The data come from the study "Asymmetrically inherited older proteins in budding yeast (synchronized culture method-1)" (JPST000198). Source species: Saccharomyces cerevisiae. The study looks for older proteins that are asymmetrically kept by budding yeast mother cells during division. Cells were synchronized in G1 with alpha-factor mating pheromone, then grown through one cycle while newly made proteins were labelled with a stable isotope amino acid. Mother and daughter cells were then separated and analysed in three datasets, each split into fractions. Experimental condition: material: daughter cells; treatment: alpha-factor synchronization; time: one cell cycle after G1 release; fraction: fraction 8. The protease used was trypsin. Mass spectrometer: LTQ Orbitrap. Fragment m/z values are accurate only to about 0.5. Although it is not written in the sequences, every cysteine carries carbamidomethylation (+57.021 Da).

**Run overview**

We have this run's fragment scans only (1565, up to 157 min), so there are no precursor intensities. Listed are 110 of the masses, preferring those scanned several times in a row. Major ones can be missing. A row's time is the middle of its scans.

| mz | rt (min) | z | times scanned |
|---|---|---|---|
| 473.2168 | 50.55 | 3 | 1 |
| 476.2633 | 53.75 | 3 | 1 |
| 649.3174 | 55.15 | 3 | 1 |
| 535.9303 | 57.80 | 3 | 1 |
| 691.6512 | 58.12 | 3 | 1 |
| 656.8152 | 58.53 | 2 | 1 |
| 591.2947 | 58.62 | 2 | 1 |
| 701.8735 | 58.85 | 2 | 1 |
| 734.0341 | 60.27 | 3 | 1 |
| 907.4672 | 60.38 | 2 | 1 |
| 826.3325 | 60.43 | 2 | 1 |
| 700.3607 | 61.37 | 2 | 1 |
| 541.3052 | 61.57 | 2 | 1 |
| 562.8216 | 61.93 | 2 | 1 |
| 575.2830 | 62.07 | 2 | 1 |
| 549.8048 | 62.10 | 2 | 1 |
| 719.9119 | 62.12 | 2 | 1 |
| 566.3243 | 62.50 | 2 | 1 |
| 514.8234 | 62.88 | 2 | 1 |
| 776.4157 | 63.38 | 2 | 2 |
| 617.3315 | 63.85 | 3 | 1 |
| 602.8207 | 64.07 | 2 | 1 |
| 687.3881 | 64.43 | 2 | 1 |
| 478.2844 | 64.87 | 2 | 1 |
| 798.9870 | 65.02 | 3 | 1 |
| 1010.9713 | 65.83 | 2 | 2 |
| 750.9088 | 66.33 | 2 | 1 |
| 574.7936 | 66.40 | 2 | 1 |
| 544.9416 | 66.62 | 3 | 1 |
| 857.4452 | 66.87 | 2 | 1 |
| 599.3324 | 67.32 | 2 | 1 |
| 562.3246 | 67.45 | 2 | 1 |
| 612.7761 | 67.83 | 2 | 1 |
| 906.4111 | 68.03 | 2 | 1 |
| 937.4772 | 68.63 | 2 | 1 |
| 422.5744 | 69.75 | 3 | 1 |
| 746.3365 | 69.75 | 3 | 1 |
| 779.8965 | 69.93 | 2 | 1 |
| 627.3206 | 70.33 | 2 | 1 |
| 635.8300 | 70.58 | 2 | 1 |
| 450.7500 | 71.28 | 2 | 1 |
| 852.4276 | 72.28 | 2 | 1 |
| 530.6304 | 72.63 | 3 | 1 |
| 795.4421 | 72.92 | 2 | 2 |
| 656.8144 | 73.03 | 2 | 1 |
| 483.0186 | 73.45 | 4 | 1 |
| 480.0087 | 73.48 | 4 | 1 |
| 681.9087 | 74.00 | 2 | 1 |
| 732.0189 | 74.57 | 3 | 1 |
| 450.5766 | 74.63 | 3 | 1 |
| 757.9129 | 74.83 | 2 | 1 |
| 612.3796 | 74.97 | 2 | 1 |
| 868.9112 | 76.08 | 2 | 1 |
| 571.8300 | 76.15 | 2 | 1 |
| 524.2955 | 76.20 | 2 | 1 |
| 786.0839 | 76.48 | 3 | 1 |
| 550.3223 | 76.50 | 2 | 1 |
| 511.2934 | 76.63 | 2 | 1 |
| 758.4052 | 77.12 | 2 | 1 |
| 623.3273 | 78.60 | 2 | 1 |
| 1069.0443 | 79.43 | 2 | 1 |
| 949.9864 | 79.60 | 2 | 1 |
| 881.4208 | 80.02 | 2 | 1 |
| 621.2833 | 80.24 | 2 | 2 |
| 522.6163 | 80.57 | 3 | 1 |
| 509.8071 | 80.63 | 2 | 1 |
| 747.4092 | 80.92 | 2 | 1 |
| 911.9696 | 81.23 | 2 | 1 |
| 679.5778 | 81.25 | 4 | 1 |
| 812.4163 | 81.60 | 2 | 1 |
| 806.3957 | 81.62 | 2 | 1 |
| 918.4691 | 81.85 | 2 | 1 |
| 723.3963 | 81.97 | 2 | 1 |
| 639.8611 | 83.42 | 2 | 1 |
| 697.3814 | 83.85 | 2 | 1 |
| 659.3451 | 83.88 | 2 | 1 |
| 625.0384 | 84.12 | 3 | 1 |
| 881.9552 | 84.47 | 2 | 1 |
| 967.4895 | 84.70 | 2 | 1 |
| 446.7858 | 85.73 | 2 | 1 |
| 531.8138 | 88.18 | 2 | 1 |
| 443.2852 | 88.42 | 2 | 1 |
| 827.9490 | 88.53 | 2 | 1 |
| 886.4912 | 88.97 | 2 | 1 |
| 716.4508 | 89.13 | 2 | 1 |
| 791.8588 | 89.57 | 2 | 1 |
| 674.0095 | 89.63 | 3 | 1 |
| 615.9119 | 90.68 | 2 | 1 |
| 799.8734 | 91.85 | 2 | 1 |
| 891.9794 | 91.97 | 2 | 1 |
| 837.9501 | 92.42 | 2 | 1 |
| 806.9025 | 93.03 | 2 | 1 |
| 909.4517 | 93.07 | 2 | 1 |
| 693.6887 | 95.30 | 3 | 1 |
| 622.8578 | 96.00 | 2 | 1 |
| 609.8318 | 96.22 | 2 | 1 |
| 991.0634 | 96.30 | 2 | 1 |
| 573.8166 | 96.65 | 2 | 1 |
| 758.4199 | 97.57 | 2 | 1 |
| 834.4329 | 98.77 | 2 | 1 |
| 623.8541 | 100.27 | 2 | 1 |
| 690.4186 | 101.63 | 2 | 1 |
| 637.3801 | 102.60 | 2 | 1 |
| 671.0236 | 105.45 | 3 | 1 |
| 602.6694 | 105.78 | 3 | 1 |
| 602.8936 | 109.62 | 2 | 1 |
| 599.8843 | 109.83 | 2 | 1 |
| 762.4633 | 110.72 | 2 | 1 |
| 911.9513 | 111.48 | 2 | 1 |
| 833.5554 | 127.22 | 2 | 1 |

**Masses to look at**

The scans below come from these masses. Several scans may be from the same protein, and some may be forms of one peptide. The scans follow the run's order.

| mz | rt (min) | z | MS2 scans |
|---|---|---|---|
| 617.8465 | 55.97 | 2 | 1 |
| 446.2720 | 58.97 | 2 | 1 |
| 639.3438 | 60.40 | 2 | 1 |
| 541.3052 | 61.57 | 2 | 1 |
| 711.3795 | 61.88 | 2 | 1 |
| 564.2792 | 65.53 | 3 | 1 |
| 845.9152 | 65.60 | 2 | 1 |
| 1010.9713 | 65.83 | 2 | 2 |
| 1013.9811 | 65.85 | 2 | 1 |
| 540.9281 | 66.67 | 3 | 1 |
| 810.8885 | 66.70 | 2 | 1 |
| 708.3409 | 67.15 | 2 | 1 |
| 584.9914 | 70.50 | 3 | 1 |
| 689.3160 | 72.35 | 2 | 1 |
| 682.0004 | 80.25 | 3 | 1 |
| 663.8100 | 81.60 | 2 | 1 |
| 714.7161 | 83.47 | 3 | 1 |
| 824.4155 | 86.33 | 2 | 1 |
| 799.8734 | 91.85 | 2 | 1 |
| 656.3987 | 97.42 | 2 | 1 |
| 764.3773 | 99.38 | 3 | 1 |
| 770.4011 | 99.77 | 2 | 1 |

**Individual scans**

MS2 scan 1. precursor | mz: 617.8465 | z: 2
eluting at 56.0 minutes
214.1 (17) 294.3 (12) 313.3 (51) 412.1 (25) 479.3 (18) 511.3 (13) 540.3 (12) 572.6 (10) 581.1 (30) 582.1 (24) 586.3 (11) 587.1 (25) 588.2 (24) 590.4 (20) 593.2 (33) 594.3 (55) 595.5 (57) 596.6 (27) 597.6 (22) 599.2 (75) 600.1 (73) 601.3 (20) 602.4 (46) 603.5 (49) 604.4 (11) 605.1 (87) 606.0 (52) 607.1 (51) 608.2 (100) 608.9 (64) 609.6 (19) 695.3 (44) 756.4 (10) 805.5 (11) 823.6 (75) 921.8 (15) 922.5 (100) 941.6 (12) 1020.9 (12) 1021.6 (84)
Potential peptides:
* NVVVQTDGQLR(+6.02), probability 99%
Source protein: Glutamate synthase [NADH] (GLT1, Q12680)
What each peak is: 922.5: y8; 1021.6: y9; 823.6: y7; 608.9: prec-H2O++; 594.3: y5; 313.3: b3; 695.3: y6; 412.1: b4; 479.3: y4; 214.1: b2; 511.3: y9++; 941.6: b9; 294.3: y2; 540.3: b5; 805.5: y7-H2O; 756.4: b7

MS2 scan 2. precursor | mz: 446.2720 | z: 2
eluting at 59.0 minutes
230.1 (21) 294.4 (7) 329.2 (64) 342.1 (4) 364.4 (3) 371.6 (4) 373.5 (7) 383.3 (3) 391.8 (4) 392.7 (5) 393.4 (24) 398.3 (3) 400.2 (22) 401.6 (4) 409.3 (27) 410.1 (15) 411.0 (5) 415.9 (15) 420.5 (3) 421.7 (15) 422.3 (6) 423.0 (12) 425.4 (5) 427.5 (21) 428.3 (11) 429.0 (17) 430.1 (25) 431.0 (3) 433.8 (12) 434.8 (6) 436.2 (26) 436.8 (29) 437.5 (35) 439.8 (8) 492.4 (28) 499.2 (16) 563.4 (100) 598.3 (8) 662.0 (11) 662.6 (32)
Potential peptides:
* NDVAVVLR(+6.02), probability 99%
Source protein: Eukaryotic translation initiation factor 2 subunit alpha (SUI2, P20459)
What each peak is: 563.4: y5; 329.2: b3; 437.5: prec-H2O++; 662.6: y6; 492.4: y4; 393.4: y3; 400.2: b4; 230.1: b2; 499.2: b5; 598.3: b6; 294.4: y2; 383.3: b4-NH3

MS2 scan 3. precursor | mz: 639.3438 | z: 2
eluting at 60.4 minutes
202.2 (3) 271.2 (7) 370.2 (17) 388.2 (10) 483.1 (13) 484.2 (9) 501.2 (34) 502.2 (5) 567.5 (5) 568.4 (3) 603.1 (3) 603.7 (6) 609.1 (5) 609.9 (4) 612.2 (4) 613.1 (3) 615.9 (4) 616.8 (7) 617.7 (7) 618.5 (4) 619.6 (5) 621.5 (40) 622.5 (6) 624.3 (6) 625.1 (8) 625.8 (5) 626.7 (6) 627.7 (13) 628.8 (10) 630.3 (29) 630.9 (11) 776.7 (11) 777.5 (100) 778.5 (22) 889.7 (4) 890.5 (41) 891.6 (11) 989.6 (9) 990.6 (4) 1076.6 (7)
Potential peptides:
* NSSVIPDANGGLK(+6.02), probability 90%
Source protein: rDNA transcriptional regulator POL5 (POL5, P39985)
What each peak is: 777.5: y8; 890.5: y9; 501.2: b5; 630.3: prec-H2O++; 778.5: y8 13C; 370.2: b4-H2O; 891.6: y9 13C; 388.2: b4; 989.6: y10; 1076.6: y11; 271.2: b3-H2O; 502.2: b5 13C; 990.6: y10 13C; 202.2: b2

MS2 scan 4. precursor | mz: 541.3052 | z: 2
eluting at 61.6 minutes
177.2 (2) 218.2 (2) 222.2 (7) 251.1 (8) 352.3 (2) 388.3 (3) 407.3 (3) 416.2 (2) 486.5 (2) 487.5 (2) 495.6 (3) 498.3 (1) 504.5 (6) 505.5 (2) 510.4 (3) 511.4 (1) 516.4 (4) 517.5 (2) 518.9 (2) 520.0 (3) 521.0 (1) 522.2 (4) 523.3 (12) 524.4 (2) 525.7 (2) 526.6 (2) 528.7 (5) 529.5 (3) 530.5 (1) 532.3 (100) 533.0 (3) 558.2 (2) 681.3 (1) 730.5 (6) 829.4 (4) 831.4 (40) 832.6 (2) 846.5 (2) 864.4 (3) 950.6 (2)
Potential peptides:
* YSTVVFPLR, probability 60%
Source protein: ATP-dependent RNA helicase SUV3, mitochondrial (SUV3, A6ZWL8), if the peptide is right
What each peak is: 831.4: y7; 251.1: b2; 730.5: y6; 522.2: a5; 416.2: y7++; 832.6: y7 13C

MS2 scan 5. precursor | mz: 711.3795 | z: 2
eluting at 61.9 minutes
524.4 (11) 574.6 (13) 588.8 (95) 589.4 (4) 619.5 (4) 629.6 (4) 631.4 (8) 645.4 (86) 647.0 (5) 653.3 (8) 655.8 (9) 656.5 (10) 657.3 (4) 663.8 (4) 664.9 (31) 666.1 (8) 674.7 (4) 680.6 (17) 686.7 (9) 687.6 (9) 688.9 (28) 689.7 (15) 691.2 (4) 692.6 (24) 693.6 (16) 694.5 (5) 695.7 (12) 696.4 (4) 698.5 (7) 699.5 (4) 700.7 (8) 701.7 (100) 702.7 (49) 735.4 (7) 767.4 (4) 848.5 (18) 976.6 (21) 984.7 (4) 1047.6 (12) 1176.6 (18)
Potential peptides:
* RHELQALQAEIN, probability 99%
Source protein: Actin cytoskeleton-regulatory complex protein END3 (END3, P39013)
What each peak is: 588.8: b10++; 645.4: b11++; 976.6: b8; 1176.6: b10; 848.5: b7; 1047.6: b9; 524.4: b9++; 735.4: b6

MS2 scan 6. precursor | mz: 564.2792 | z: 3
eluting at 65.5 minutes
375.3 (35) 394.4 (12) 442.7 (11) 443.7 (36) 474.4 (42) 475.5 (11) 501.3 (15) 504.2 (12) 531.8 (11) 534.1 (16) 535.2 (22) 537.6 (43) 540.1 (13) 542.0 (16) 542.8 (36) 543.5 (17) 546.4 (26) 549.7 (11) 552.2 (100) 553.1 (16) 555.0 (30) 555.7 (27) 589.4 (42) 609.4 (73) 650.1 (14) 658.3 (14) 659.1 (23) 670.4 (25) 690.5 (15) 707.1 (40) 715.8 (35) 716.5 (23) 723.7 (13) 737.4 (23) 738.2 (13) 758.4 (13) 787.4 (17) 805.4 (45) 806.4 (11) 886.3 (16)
Potential peptides:
* FISHCLQDTDVSIR, probability 99%
Source protein: AP-1 complex subunit gamma-1 (APL4, Q12028)
What each peak is: 552.2: b9++; 609.4: b10++; 805.4: y7; 589.4: y5; 474.4: y4; 443.7: b7++; 542.8: b9-H2O++; 715.8: y12++; 375.3: y3; 659.1: b11++; 886.3: b7; 501.3: b8++; 690.5: y6; 758.4: b6; 806.4: y7 13C; 475.5: y4 13C

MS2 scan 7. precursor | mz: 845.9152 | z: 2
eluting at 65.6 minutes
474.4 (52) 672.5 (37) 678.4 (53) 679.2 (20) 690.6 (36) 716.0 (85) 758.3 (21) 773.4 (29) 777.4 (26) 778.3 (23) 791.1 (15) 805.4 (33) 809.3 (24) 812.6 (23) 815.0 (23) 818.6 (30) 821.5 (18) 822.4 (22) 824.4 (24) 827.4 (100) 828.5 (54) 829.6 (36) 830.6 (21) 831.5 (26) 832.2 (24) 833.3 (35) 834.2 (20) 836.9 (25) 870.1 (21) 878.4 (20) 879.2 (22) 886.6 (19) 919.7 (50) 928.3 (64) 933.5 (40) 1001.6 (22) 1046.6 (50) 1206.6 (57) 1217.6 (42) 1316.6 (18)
Same neutral mass as scan 6, in a different charge state and at about the same time. The peaks in common include that scan's b6, b7, y4, y6, y7 and y12++.
Potential peptides:
* FISHCLQDTDVSIR, probability 99%
Source protein: AP-1 complex subunit gamma-1 (APL4, Q12028)
What each peak is: 716.0: y12++; 1206.6: y10; 474.4: y4; 1046.6: y9; 1217.6: b10; 933.5: y8; 672.5: y11++; 690.6: y6; 805.4: y7; 836.9: prec-H2O++; 1001.6: b8; 758.3: b6; 886.6: b7; 1316.6: b11

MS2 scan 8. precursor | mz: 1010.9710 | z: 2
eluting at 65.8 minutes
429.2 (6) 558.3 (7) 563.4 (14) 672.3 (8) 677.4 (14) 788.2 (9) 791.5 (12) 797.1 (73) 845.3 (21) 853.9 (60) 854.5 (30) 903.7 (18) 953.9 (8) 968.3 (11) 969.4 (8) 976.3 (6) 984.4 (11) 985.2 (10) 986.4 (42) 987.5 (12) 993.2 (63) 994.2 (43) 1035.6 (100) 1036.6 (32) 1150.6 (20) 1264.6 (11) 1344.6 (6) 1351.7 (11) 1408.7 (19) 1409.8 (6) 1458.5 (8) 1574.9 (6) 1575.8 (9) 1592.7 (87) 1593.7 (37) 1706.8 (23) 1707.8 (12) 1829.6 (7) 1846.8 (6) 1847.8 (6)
Potential peptides:
* NTVNPSGSNDPFNNSTSLR, probability 99%
Source protein: Exocyst complex component EXO84 (EXO84, P38261)
What each peak is: 1035.6: y9; 1592.7: y15; 797.1: y15++; 853.9: y16++; 986.4: b10; 1593.7: y15 13C; 1036.6: y9 13C; 1706.8: y16; 1150.6: y10; 1408.7: y13; 903.7: y17++; 677.4: y6; 563.4: y5; 987.5: b10 13C; 1707.8: y16 13C; 791.5: y7; 1264.6: y11; 1351.7: y12; 968.3: b10-H2O; 1575.8: y15-NH3; 788.2: y15-H2O++; 1458.5: b14; 953.9: y18++; 1846.8: b18; 1344.6: b13; 429.2: b4; 1574.9: y15-H2O; 1409.8: y13 13C; 1847.8: b18 13C

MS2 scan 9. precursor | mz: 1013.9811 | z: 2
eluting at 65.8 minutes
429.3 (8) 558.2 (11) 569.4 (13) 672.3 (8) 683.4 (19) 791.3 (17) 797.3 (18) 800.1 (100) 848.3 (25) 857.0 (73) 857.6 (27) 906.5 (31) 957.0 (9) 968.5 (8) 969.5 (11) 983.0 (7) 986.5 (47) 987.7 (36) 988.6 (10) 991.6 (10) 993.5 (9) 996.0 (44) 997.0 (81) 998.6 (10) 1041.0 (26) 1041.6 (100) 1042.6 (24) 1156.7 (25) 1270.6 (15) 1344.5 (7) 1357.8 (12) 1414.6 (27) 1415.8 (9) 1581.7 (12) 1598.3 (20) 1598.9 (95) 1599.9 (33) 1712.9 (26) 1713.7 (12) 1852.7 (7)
Against scan 8, this peptide measures about 6.02 Da heavier. Recurring here: scan 8's b4, b10 and b13. Moved by the same mass: that scan's y5 to 569.4, y6 to 683.4, y7 to 797.3, y9 to 1041.6, y10 to 1156.7.
Potential peptides:
* NTVNPSGSNDPFNNSTSLR(+6.02), probability 99%
Source protein: Exocyst complex component EXO84 (EXO84, P38261)
What each peak is: 1041.6: y9; 800.1: y15++; 1598.9: y15; 857.0: y16++; 986.5: b10; 987.7: b10 13C; 1599.9: y15 13C; 906.5: y17++; 1414.6: y13; 1712.9: y16; 1156.7: y10; 1042.6: y9 13C; 683.4: y6; 797.3: y7; 1270.6: y11; 569.4: y5; 1357.8: y12; 1713.7: y16 13C; 1581.7: y15-NH3; 969.5: b10-NH3; 957.0: y18++; 429.3: b4; 968.5: b10-H2O; 1344.5: b13

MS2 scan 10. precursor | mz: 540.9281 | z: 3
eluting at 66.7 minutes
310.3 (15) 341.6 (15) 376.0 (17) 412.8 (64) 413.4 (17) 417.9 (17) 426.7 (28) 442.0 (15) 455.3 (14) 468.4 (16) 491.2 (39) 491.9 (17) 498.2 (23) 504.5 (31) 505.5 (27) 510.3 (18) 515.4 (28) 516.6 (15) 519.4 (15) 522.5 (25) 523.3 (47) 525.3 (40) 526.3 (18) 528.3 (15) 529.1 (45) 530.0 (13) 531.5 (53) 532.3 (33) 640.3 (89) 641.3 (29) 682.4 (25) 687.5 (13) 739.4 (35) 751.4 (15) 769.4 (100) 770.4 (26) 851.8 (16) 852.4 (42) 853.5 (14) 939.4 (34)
Potential peptides:
* CSIHLAGLEDSQYK, probability 99%
Source protein: Protein arginine N-methyltransferase 1 (HMT1, P38074)
What each peak is: 769.4: y6; 640.3: y5; 852.4: b8; 525.3: y4; 491.2: b9++; 739.4: b7; 939.4: y8; 641.3: y5 13C; 426.7: b8++; 770.4: y6 13C; 682.4: b6; 498.2: b4; 526.3: y4 13C; 417.9: b8-H2O++; 751.4: y6-H2O; 341.6: b6++; 310.3: y2; 442.0: y7++; 853.5: b8 13C; 687.5: y12++

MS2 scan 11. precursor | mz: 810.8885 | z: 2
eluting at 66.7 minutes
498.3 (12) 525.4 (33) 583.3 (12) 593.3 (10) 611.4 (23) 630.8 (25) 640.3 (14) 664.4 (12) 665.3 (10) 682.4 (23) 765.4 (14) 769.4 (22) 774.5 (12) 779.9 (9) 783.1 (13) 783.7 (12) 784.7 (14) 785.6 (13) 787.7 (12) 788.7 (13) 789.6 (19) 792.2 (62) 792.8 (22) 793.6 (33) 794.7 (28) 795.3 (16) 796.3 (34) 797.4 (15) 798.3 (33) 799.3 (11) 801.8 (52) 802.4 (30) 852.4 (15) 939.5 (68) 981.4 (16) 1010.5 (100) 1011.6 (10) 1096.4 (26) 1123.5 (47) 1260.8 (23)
The same neutral mass as scan 10, in a different charge state and at about the same time. Recurring here: that scan's b4, b6, b8, y4, y5, y6 and y8.
Potential peptides:
* CSIHLAGLEDSQYK, probability 99%
Source protein: Protein arginine N-methyltransferase 1 (HMT1, P38074)
What each peak is: 1010.5: y9; 939.5: y8; 801.8: prec-H2O++; 1123.5: y10; 525.4: y4; 1096.4: b10; 630.8: y11++; 1260.8: y11; 682.4: b6; 611.4: b5; 769.4: y6; 981.4: b9; 852.4: b8; 640.3: y5; 664.4: b6-H2O; 498.3: b4; 583.3: a5; 1011.6: y9 13C; 593.3: b5-H2O

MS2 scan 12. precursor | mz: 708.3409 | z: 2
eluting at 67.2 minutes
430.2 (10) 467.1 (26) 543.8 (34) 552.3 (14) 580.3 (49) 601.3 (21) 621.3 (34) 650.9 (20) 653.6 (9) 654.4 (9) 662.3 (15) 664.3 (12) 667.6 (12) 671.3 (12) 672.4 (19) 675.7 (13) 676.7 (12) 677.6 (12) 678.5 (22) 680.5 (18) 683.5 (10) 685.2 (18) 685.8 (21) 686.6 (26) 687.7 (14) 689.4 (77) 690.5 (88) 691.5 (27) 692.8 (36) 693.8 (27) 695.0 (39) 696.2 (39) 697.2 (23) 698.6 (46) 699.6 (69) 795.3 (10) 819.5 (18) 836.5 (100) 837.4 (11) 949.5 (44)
Potential peptides:
* DVDHIQSPMFAR, probability 99%
Source protein: Protein kinase C-like 1 (PKC1, P24583)
What each peak is: 836.5: y7; 699.6: prec-H2O++; 580.3: b5; 949.5: y8; 621.3: y5; 543.8: y9++; 467.1: b4; 601.3: y10++; 650.9: y11++; 552.3: a5; 837.4: y7 13C; 795.3: b7

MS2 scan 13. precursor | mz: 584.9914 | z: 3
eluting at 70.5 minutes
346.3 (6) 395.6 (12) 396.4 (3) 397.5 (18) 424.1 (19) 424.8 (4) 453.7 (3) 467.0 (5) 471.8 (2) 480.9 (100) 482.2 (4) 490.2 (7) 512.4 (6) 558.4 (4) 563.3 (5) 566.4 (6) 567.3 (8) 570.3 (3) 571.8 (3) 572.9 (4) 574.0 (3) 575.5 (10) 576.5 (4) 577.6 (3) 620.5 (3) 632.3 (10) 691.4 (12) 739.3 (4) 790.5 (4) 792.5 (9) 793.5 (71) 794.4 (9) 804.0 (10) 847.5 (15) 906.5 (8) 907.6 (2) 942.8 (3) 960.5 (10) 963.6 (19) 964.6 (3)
Potential peptides:
* AFTSLLCGLGLSTTLAK, probability 40%
* AFTSLLCLGGLSTTLAK, probability 20%
Two adjacent residues could be the other way round.
Source protein: Carboxypeptidase Y (PRC1, P00729), if the peptide is right
What each peak is (top candidate): 480.9: y10++; 793.5: b7; 963.6: b9; 397.5: b7++; 395.6: y8++; 960.5: y10; 804.0: b16++; 794.4: b7 13C; 567.3: b11++; 790.5: y8; 964.6: b9 13C; 620.5: y6

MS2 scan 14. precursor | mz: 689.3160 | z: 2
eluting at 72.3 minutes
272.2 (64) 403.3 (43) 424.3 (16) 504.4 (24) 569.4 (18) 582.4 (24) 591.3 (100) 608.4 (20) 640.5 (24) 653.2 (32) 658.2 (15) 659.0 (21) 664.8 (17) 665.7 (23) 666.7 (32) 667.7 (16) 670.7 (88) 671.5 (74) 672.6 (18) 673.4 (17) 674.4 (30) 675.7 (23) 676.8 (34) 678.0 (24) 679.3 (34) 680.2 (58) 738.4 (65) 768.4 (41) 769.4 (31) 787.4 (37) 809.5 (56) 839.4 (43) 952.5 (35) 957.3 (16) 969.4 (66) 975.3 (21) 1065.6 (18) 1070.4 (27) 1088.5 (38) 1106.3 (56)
Potential peptides: not identified

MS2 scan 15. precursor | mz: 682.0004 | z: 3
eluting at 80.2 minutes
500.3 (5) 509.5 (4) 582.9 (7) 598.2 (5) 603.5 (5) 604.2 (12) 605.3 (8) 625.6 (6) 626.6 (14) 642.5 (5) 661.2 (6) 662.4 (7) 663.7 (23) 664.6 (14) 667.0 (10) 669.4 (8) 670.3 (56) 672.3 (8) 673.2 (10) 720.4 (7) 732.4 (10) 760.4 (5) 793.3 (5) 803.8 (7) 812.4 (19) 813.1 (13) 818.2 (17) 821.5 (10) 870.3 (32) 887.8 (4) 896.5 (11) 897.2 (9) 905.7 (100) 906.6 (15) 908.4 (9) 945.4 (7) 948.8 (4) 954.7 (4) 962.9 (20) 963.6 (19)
Potential peptides: unknown

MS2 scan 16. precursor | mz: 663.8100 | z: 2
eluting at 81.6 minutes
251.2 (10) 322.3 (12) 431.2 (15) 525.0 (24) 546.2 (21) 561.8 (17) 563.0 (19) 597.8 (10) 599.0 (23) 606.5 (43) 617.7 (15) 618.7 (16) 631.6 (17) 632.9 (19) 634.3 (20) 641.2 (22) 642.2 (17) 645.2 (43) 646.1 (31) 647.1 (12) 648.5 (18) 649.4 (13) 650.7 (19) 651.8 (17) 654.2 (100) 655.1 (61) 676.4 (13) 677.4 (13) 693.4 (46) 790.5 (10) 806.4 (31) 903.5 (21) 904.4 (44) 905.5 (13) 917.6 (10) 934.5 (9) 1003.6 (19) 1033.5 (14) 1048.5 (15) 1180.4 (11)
Potential peptides:
* DYNQLFDHFK, probability 99%
Source protein: E3 ubiquitin-protein ligase HEL2 (HEL2, Q05580)
What each peak is: 693.4: y5; 606.5: y9++; 806.4: y6; 525.0: y8++; 546.2: y4; 634.3: b5; 1048.5: y8; 431.2: y3; 1033.5: b8; 1180.4: b9; 251.2: a2; 934.5: y7

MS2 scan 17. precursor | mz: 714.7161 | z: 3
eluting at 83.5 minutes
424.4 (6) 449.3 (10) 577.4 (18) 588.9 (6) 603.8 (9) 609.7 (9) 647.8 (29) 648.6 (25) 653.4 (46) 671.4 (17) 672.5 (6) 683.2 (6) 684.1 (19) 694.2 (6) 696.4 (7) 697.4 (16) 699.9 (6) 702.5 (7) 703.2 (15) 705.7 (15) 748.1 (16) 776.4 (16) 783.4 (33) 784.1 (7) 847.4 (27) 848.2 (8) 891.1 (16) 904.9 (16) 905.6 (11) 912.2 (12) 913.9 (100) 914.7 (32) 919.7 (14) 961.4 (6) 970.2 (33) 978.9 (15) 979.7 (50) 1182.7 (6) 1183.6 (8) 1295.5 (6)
Potential peptides: unknown

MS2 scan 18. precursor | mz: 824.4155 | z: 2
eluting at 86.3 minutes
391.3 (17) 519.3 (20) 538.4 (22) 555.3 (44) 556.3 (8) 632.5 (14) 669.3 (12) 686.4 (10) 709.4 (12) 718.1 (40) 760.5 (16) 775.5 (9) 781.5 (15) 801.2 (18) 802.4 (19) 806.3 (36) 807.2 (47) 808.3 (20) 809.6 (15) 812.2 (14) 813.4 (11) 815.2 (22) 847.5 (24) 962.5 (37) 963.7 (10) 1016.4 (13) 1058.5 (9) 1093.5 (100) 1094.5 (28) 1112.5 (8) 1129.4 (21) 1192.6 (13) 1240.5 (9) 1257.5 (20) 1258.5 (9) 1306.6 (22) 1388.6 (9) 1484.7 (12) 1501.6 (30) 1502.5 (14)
Potential peptides:
* NVQNVMDSQLQMLK, probability 99%
Source protein: eIF-2-alpha kinase GCN2 (GCN2, P15442)
What each peak is: 1093.5: y9; 555.3: b5; 718.1: y12++; 962.5: y8; 1501.6: b13; 1094.5: y9 13C; 847.5: y7; 1306.6: y11; 538.4: b5-NH3 or y9-H2O++; 815.2: prec-H2O++; 1129.4: b10; 1257.5: b11; 519.3: y4; 801.2: b7; 391.3: y3; 760.5: y6; 1502.5: b13 13C; 632.5: y5; 1016.4: b9; 1192.6: y10; 669.3: b6-NH3; 1484.7: b13-NH3; 963.7: y8 13C; 686.4: b6; 1240.5: b11-NH3; 1388.6: b12; 1258.5: b11 13C; 1112.5: b10-NH3; 556.3: b5 13C

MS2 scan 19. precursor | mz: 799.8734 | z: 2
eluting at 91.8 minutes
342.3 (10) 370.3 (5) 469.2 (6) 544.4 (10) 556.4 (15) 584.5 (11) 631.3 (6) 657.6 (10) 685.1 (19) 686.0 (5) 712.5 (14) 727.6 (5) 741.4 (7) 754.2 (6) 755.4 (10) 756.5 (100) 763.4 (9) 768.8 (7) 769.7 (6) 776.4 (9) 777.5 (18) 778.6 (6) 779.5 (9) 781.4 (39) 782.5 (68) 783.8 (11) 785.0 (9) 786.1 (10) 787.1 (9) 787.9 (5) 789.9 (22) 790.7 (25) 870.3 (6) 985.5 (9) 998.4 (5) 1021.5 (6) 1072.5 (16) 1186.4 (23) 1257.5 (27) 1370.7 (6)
Potential peptides:
* NNLANSCIQDFFR, probability 99%
Source protein: Serine/threonine-protein phosphatase 4 regulatory subunit 3 (PSY2, P40164)
What each peak is: 756.5: b7-H2O; 1257.5: y10; 790.7: prec-H2O++; 1186.4: y9; 1072.5: y8; 712.5: y5; 584.5: y4; 342.3: b3; 985.5: y7; 1370.7: y11; 469.2: y3; 870.3: b8-NH3; 998.4: b9-NH3

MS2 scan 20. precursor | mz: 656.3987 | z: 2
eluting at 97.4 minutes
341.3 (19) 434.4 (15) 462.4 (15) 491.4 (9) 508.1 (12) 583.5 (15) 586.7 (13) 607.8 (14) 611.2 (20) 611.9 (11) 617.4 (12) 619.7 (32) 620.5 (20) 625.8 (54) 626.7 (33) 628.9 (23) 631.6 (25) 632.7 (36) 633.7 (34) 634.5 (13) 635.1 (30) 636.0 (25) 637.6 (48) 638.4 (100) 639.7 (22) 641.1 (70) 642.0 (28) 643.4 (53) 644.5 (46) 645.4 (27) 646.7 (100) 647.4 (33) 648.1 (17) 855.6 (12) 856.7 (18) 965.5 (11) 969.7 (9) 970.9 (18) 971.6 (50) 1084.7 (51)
Potential peptides:
* NLIDSPILVSLK, probability 90%
Source protein: E3 ubiquitin-protein ligase TOM1 (TOM1, Q03280)
What each peak is: 1084.7: y10; 971.6: y9; 647.4: prec-H2O++; 341.3: b3; 856.7: y8; 965.5: b9

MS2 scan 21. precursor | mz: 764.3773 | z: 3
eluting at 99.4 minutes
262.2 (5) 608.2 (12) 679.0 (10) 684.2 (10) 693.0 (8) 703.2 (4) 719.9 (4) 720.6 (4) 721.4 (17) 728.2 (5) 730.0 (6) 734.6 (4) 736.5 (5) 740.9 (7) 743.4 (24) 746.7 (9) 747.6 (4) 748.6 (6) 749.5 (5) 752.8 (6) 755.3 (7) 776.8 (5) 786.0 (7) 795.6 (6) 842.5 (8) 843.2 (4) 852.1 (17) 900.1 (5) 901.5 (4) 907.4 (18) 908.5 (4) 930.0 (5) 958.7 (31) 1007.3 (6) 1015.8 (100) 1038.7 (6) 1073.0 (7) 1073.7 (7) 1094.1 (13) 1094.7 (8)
Potential peptides:
* NFNGGVLMVSHDISVIDSVCK, probability 99%
Source protein: Protein GCN20 (GCN20, P43535)
What each peak is: 1015.8: y19++; 958.7: y18++; 907.4: y8; 852.1: y15++; 721.4: y6; 608.2: y5; 684.2: b13-H2O++ or b7-H2O; 693.0: b13++; 842.5: b16++; 1073.0: b20++; 786.0: b15++; 795.6: y14++; 730.0: y13++; 900.1: b17++; 736.5: b14++; 262.2: b2; 930.0: y17++; 908.5: y8 13C; 901.5: y16++

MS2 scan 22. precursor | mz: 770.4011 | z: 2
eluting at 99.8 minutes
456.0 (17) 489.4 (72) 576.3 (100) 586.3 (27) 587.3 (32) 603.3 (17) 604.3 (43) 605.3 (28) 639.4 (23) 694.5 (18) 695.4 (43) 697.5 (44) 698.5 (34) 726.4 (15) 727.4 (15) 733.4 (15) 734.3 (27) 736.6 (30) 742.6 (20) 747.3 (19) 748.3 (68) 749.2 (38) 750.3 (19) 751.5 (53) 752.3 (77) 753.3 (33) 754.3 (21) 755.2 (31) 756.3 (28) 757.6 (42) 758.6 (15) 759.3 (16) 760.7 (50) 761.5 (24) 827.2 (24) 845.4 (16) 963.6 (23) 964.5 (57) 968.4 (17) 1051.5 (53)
Potential peptides: no confident match

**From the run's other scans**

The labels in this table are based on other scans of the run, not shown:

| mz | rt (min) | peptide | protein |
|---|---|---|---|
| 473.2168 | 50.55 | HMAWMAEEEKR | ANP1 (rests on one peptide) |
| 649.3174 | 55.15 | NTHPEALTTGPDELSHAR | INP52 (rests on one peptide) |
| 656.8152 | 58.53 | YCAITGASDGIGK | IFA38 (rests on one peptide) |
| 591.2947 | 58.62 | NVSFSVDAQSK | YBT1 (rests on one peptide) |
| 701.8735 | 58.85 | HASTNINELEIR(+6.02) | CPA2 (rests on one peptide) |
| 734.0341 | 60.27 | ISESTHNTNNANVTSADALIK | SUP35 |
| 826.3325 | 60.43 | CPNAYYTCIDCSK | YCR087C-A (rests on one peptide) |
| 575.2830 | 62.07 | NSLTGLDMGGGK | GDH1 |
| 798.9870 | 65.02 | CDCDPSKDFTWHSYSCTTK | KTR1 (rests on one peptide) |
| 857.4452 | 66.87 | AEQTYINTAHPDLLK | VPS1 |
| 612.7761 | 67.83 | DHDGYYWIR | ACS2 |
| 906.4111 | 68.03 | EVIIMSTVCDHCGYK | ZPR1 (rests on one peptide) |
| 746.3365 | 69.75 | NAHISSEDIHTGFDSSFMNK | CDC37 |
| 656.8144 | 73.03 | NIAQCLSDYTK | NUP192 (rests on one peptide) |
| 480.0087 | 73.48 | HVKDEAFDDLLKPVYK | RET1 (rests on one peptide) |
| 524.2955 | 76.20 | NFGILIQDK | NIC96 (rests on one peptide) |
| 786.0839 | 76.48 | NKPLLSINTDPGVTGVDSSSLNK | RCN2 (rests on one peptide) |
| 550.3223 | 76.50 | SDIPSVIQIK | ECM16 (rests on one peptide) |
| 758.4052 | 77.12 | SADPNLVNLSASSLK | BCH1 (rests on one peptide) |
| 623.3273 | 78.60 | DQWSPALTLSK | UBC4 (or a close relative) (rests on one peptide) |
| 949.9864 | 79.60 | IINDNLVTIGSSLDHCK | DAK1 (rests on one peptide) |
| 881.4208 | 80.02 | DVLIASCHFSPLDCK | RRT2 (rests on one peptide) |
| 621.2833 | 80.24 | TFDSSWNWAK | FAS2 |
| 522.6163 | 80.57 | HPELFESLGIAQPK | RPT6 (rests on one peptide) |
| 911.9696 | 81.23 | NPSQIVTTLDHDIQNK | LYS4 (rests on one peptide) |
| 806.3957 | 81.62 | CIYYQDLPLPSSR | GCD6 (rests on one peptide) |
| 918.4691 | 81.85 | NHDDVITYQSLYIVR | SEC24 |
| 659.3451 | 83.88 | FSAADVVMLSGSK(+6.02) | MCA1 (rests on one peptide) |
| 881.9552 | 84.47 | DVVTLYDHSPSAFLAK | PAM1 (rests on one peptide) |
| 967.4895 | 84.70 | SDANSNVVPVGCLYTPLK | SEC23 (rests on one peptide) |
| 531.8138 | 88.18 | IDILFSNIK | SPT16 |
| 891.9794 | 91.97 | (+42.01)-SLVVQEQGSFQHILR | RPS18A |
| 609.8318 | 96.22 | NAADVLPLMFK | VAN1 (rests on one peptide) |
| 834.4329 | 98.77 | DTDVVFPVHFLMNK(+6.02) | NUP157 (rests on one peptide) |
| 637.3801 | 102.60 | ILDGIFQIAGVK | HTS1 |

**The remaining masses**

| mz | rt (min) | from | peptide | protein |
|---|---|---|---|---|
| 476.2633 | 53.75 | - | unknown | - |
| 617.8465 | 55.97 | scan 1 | NVVVQTDGQLR(+6.02) | GLT1 |
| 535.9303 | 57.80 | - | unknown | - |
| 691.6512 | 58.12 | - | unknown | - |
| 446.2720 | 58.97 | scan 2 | NDVAVVLR(+6.02) | SUI2 |
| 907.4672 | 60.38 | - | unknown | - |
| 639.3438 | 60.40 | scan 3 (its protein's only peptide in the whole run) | NSSVIPDANGGLK(+6.02) | POL5 (rests on one peptide) |
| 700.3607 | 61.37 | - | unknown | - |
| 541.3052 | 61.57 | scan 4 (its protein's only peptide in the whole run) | YSTVVFPLR (uncertain) | SUV3, if the peptide is right (rests on one peptide) |
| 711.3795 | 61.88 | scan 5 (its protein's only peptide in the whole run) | RHELQALQAEIN | END3 (rests on one peptide) |
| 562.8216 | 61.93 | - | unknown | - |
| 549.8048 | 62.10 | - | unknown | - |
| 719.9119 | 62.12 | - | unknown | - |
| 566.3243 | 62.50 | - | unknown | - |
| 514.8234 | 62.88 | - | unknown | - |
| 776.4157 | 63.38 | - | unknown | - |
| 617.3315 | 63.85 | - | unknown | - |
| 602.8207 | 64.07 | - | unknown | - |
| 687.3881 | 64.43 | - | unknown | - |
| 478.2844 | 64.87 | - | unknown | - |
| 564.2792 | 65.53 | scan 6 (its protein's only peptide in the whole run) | FISHCLQDTDVSIR | APL4 (rests on one peptide) |
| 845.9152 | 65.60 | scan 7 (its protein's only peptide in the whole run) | FISHCLQDTDVSIR | APL4 (rests on one peptide) |
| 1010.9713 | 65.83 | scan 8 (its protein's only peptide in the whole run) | NTVNPSGSNDPFNNSTSLR | EXO84 (rests on one peptide) |
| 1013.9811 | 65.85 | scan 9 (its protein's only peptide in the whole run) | NTVNPSGSNDPFNNSTSLR(+6.02) | EXO84 (rests on one peptide) |
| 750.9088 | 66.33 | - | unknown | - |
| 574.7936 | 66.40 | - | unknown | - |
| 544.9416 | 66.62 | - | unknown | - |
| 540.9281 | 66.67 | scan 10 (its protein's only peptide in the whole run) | CSIHLAGLEDSQYK | HMT1 (rests on one peptide) |
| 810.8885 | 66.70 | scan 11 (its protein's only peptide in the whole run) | CSIHLAGLEDSQYK | HMT1 (rests on one peptide) |
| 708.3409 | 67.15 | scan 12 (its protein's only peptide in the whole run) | DVDHIQSPMFAR | PKC1 (rests on one peptide) |
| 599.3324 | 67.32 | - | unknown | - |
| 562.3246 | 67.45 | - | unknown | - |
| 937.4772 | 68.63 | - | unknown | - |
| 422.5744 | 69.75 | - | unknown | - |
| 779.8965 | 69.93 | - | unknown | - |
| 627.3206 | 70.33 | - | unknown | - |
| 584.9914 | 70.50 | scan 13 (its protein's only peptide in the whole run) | AFTSLLCGLGLSTTLAK (only a guess) | PRC1, if the peptide is right (rests on one peptide) |
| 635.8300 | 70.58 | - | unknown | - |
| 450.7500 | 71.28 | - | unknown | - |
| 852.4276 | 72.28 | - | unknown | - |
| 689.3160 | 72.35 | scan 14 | unknown | - |
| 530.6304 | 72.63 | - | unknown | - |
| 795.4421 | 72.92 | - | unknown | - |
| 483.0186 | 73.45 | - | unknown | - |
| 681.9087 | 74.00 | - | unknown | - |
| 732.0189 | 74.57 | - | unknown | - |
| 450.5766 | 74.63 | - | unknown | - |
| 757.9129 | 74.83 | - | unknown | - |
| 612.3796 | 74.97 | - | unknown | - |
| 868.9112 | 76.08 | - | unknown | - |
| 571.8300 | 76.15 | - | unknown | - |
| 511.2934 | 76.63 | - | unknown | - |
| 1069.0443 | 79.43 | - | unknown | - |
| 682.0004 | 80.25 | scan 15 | unknown | - |
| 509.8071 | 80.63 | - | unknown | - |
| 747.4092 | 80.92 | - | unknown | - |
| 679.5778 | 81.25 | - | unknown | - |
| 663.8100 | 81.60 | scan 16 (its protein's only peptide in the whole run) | DYNQLFDHFK | HEL2 (rests on one peptide) |
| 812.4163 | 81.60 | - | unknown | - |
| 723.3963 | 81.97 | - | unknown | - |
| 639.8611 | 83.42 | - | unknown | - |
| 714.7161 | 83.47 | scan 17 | unknown | - |
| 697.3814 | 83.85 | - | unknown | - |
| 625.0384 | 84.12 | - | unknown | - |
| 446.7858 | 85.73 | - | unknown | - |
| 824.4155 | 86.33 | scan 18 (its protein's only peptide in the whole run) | NVQNVMDSQLQMLK | GCN2 (rests on one peptide) |
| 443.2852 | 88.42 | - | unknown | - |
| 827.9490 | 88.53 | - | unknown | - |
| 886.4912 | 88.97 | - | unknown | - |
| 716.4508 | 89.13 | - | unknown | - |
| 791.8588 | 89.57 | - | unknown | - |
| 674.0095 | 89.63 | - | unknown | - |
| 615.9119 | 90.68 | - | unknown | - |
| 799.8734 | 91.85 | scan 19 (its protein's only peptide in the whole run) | NNLANSCIQDFFR | PSY2 (rests on one peptide) |
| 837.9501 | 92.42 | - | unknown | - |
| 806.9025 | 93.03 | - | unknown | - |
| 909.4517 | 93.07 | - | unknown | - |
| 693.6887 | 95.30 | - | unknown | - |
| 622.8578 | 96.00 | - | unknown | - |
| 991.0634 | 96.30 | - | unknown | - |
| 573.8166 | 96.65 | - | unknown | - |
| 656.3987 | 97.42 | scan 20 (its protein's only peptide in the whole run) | NLIDSPILVSLK | TOM1 (rests on one peptide) |
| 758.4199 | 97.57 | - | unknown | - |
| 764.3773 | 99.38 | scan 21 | NFNGGVLMVSHDISVIDSVCK | GCN20 |
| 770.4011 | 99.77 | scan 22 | unknown | - |
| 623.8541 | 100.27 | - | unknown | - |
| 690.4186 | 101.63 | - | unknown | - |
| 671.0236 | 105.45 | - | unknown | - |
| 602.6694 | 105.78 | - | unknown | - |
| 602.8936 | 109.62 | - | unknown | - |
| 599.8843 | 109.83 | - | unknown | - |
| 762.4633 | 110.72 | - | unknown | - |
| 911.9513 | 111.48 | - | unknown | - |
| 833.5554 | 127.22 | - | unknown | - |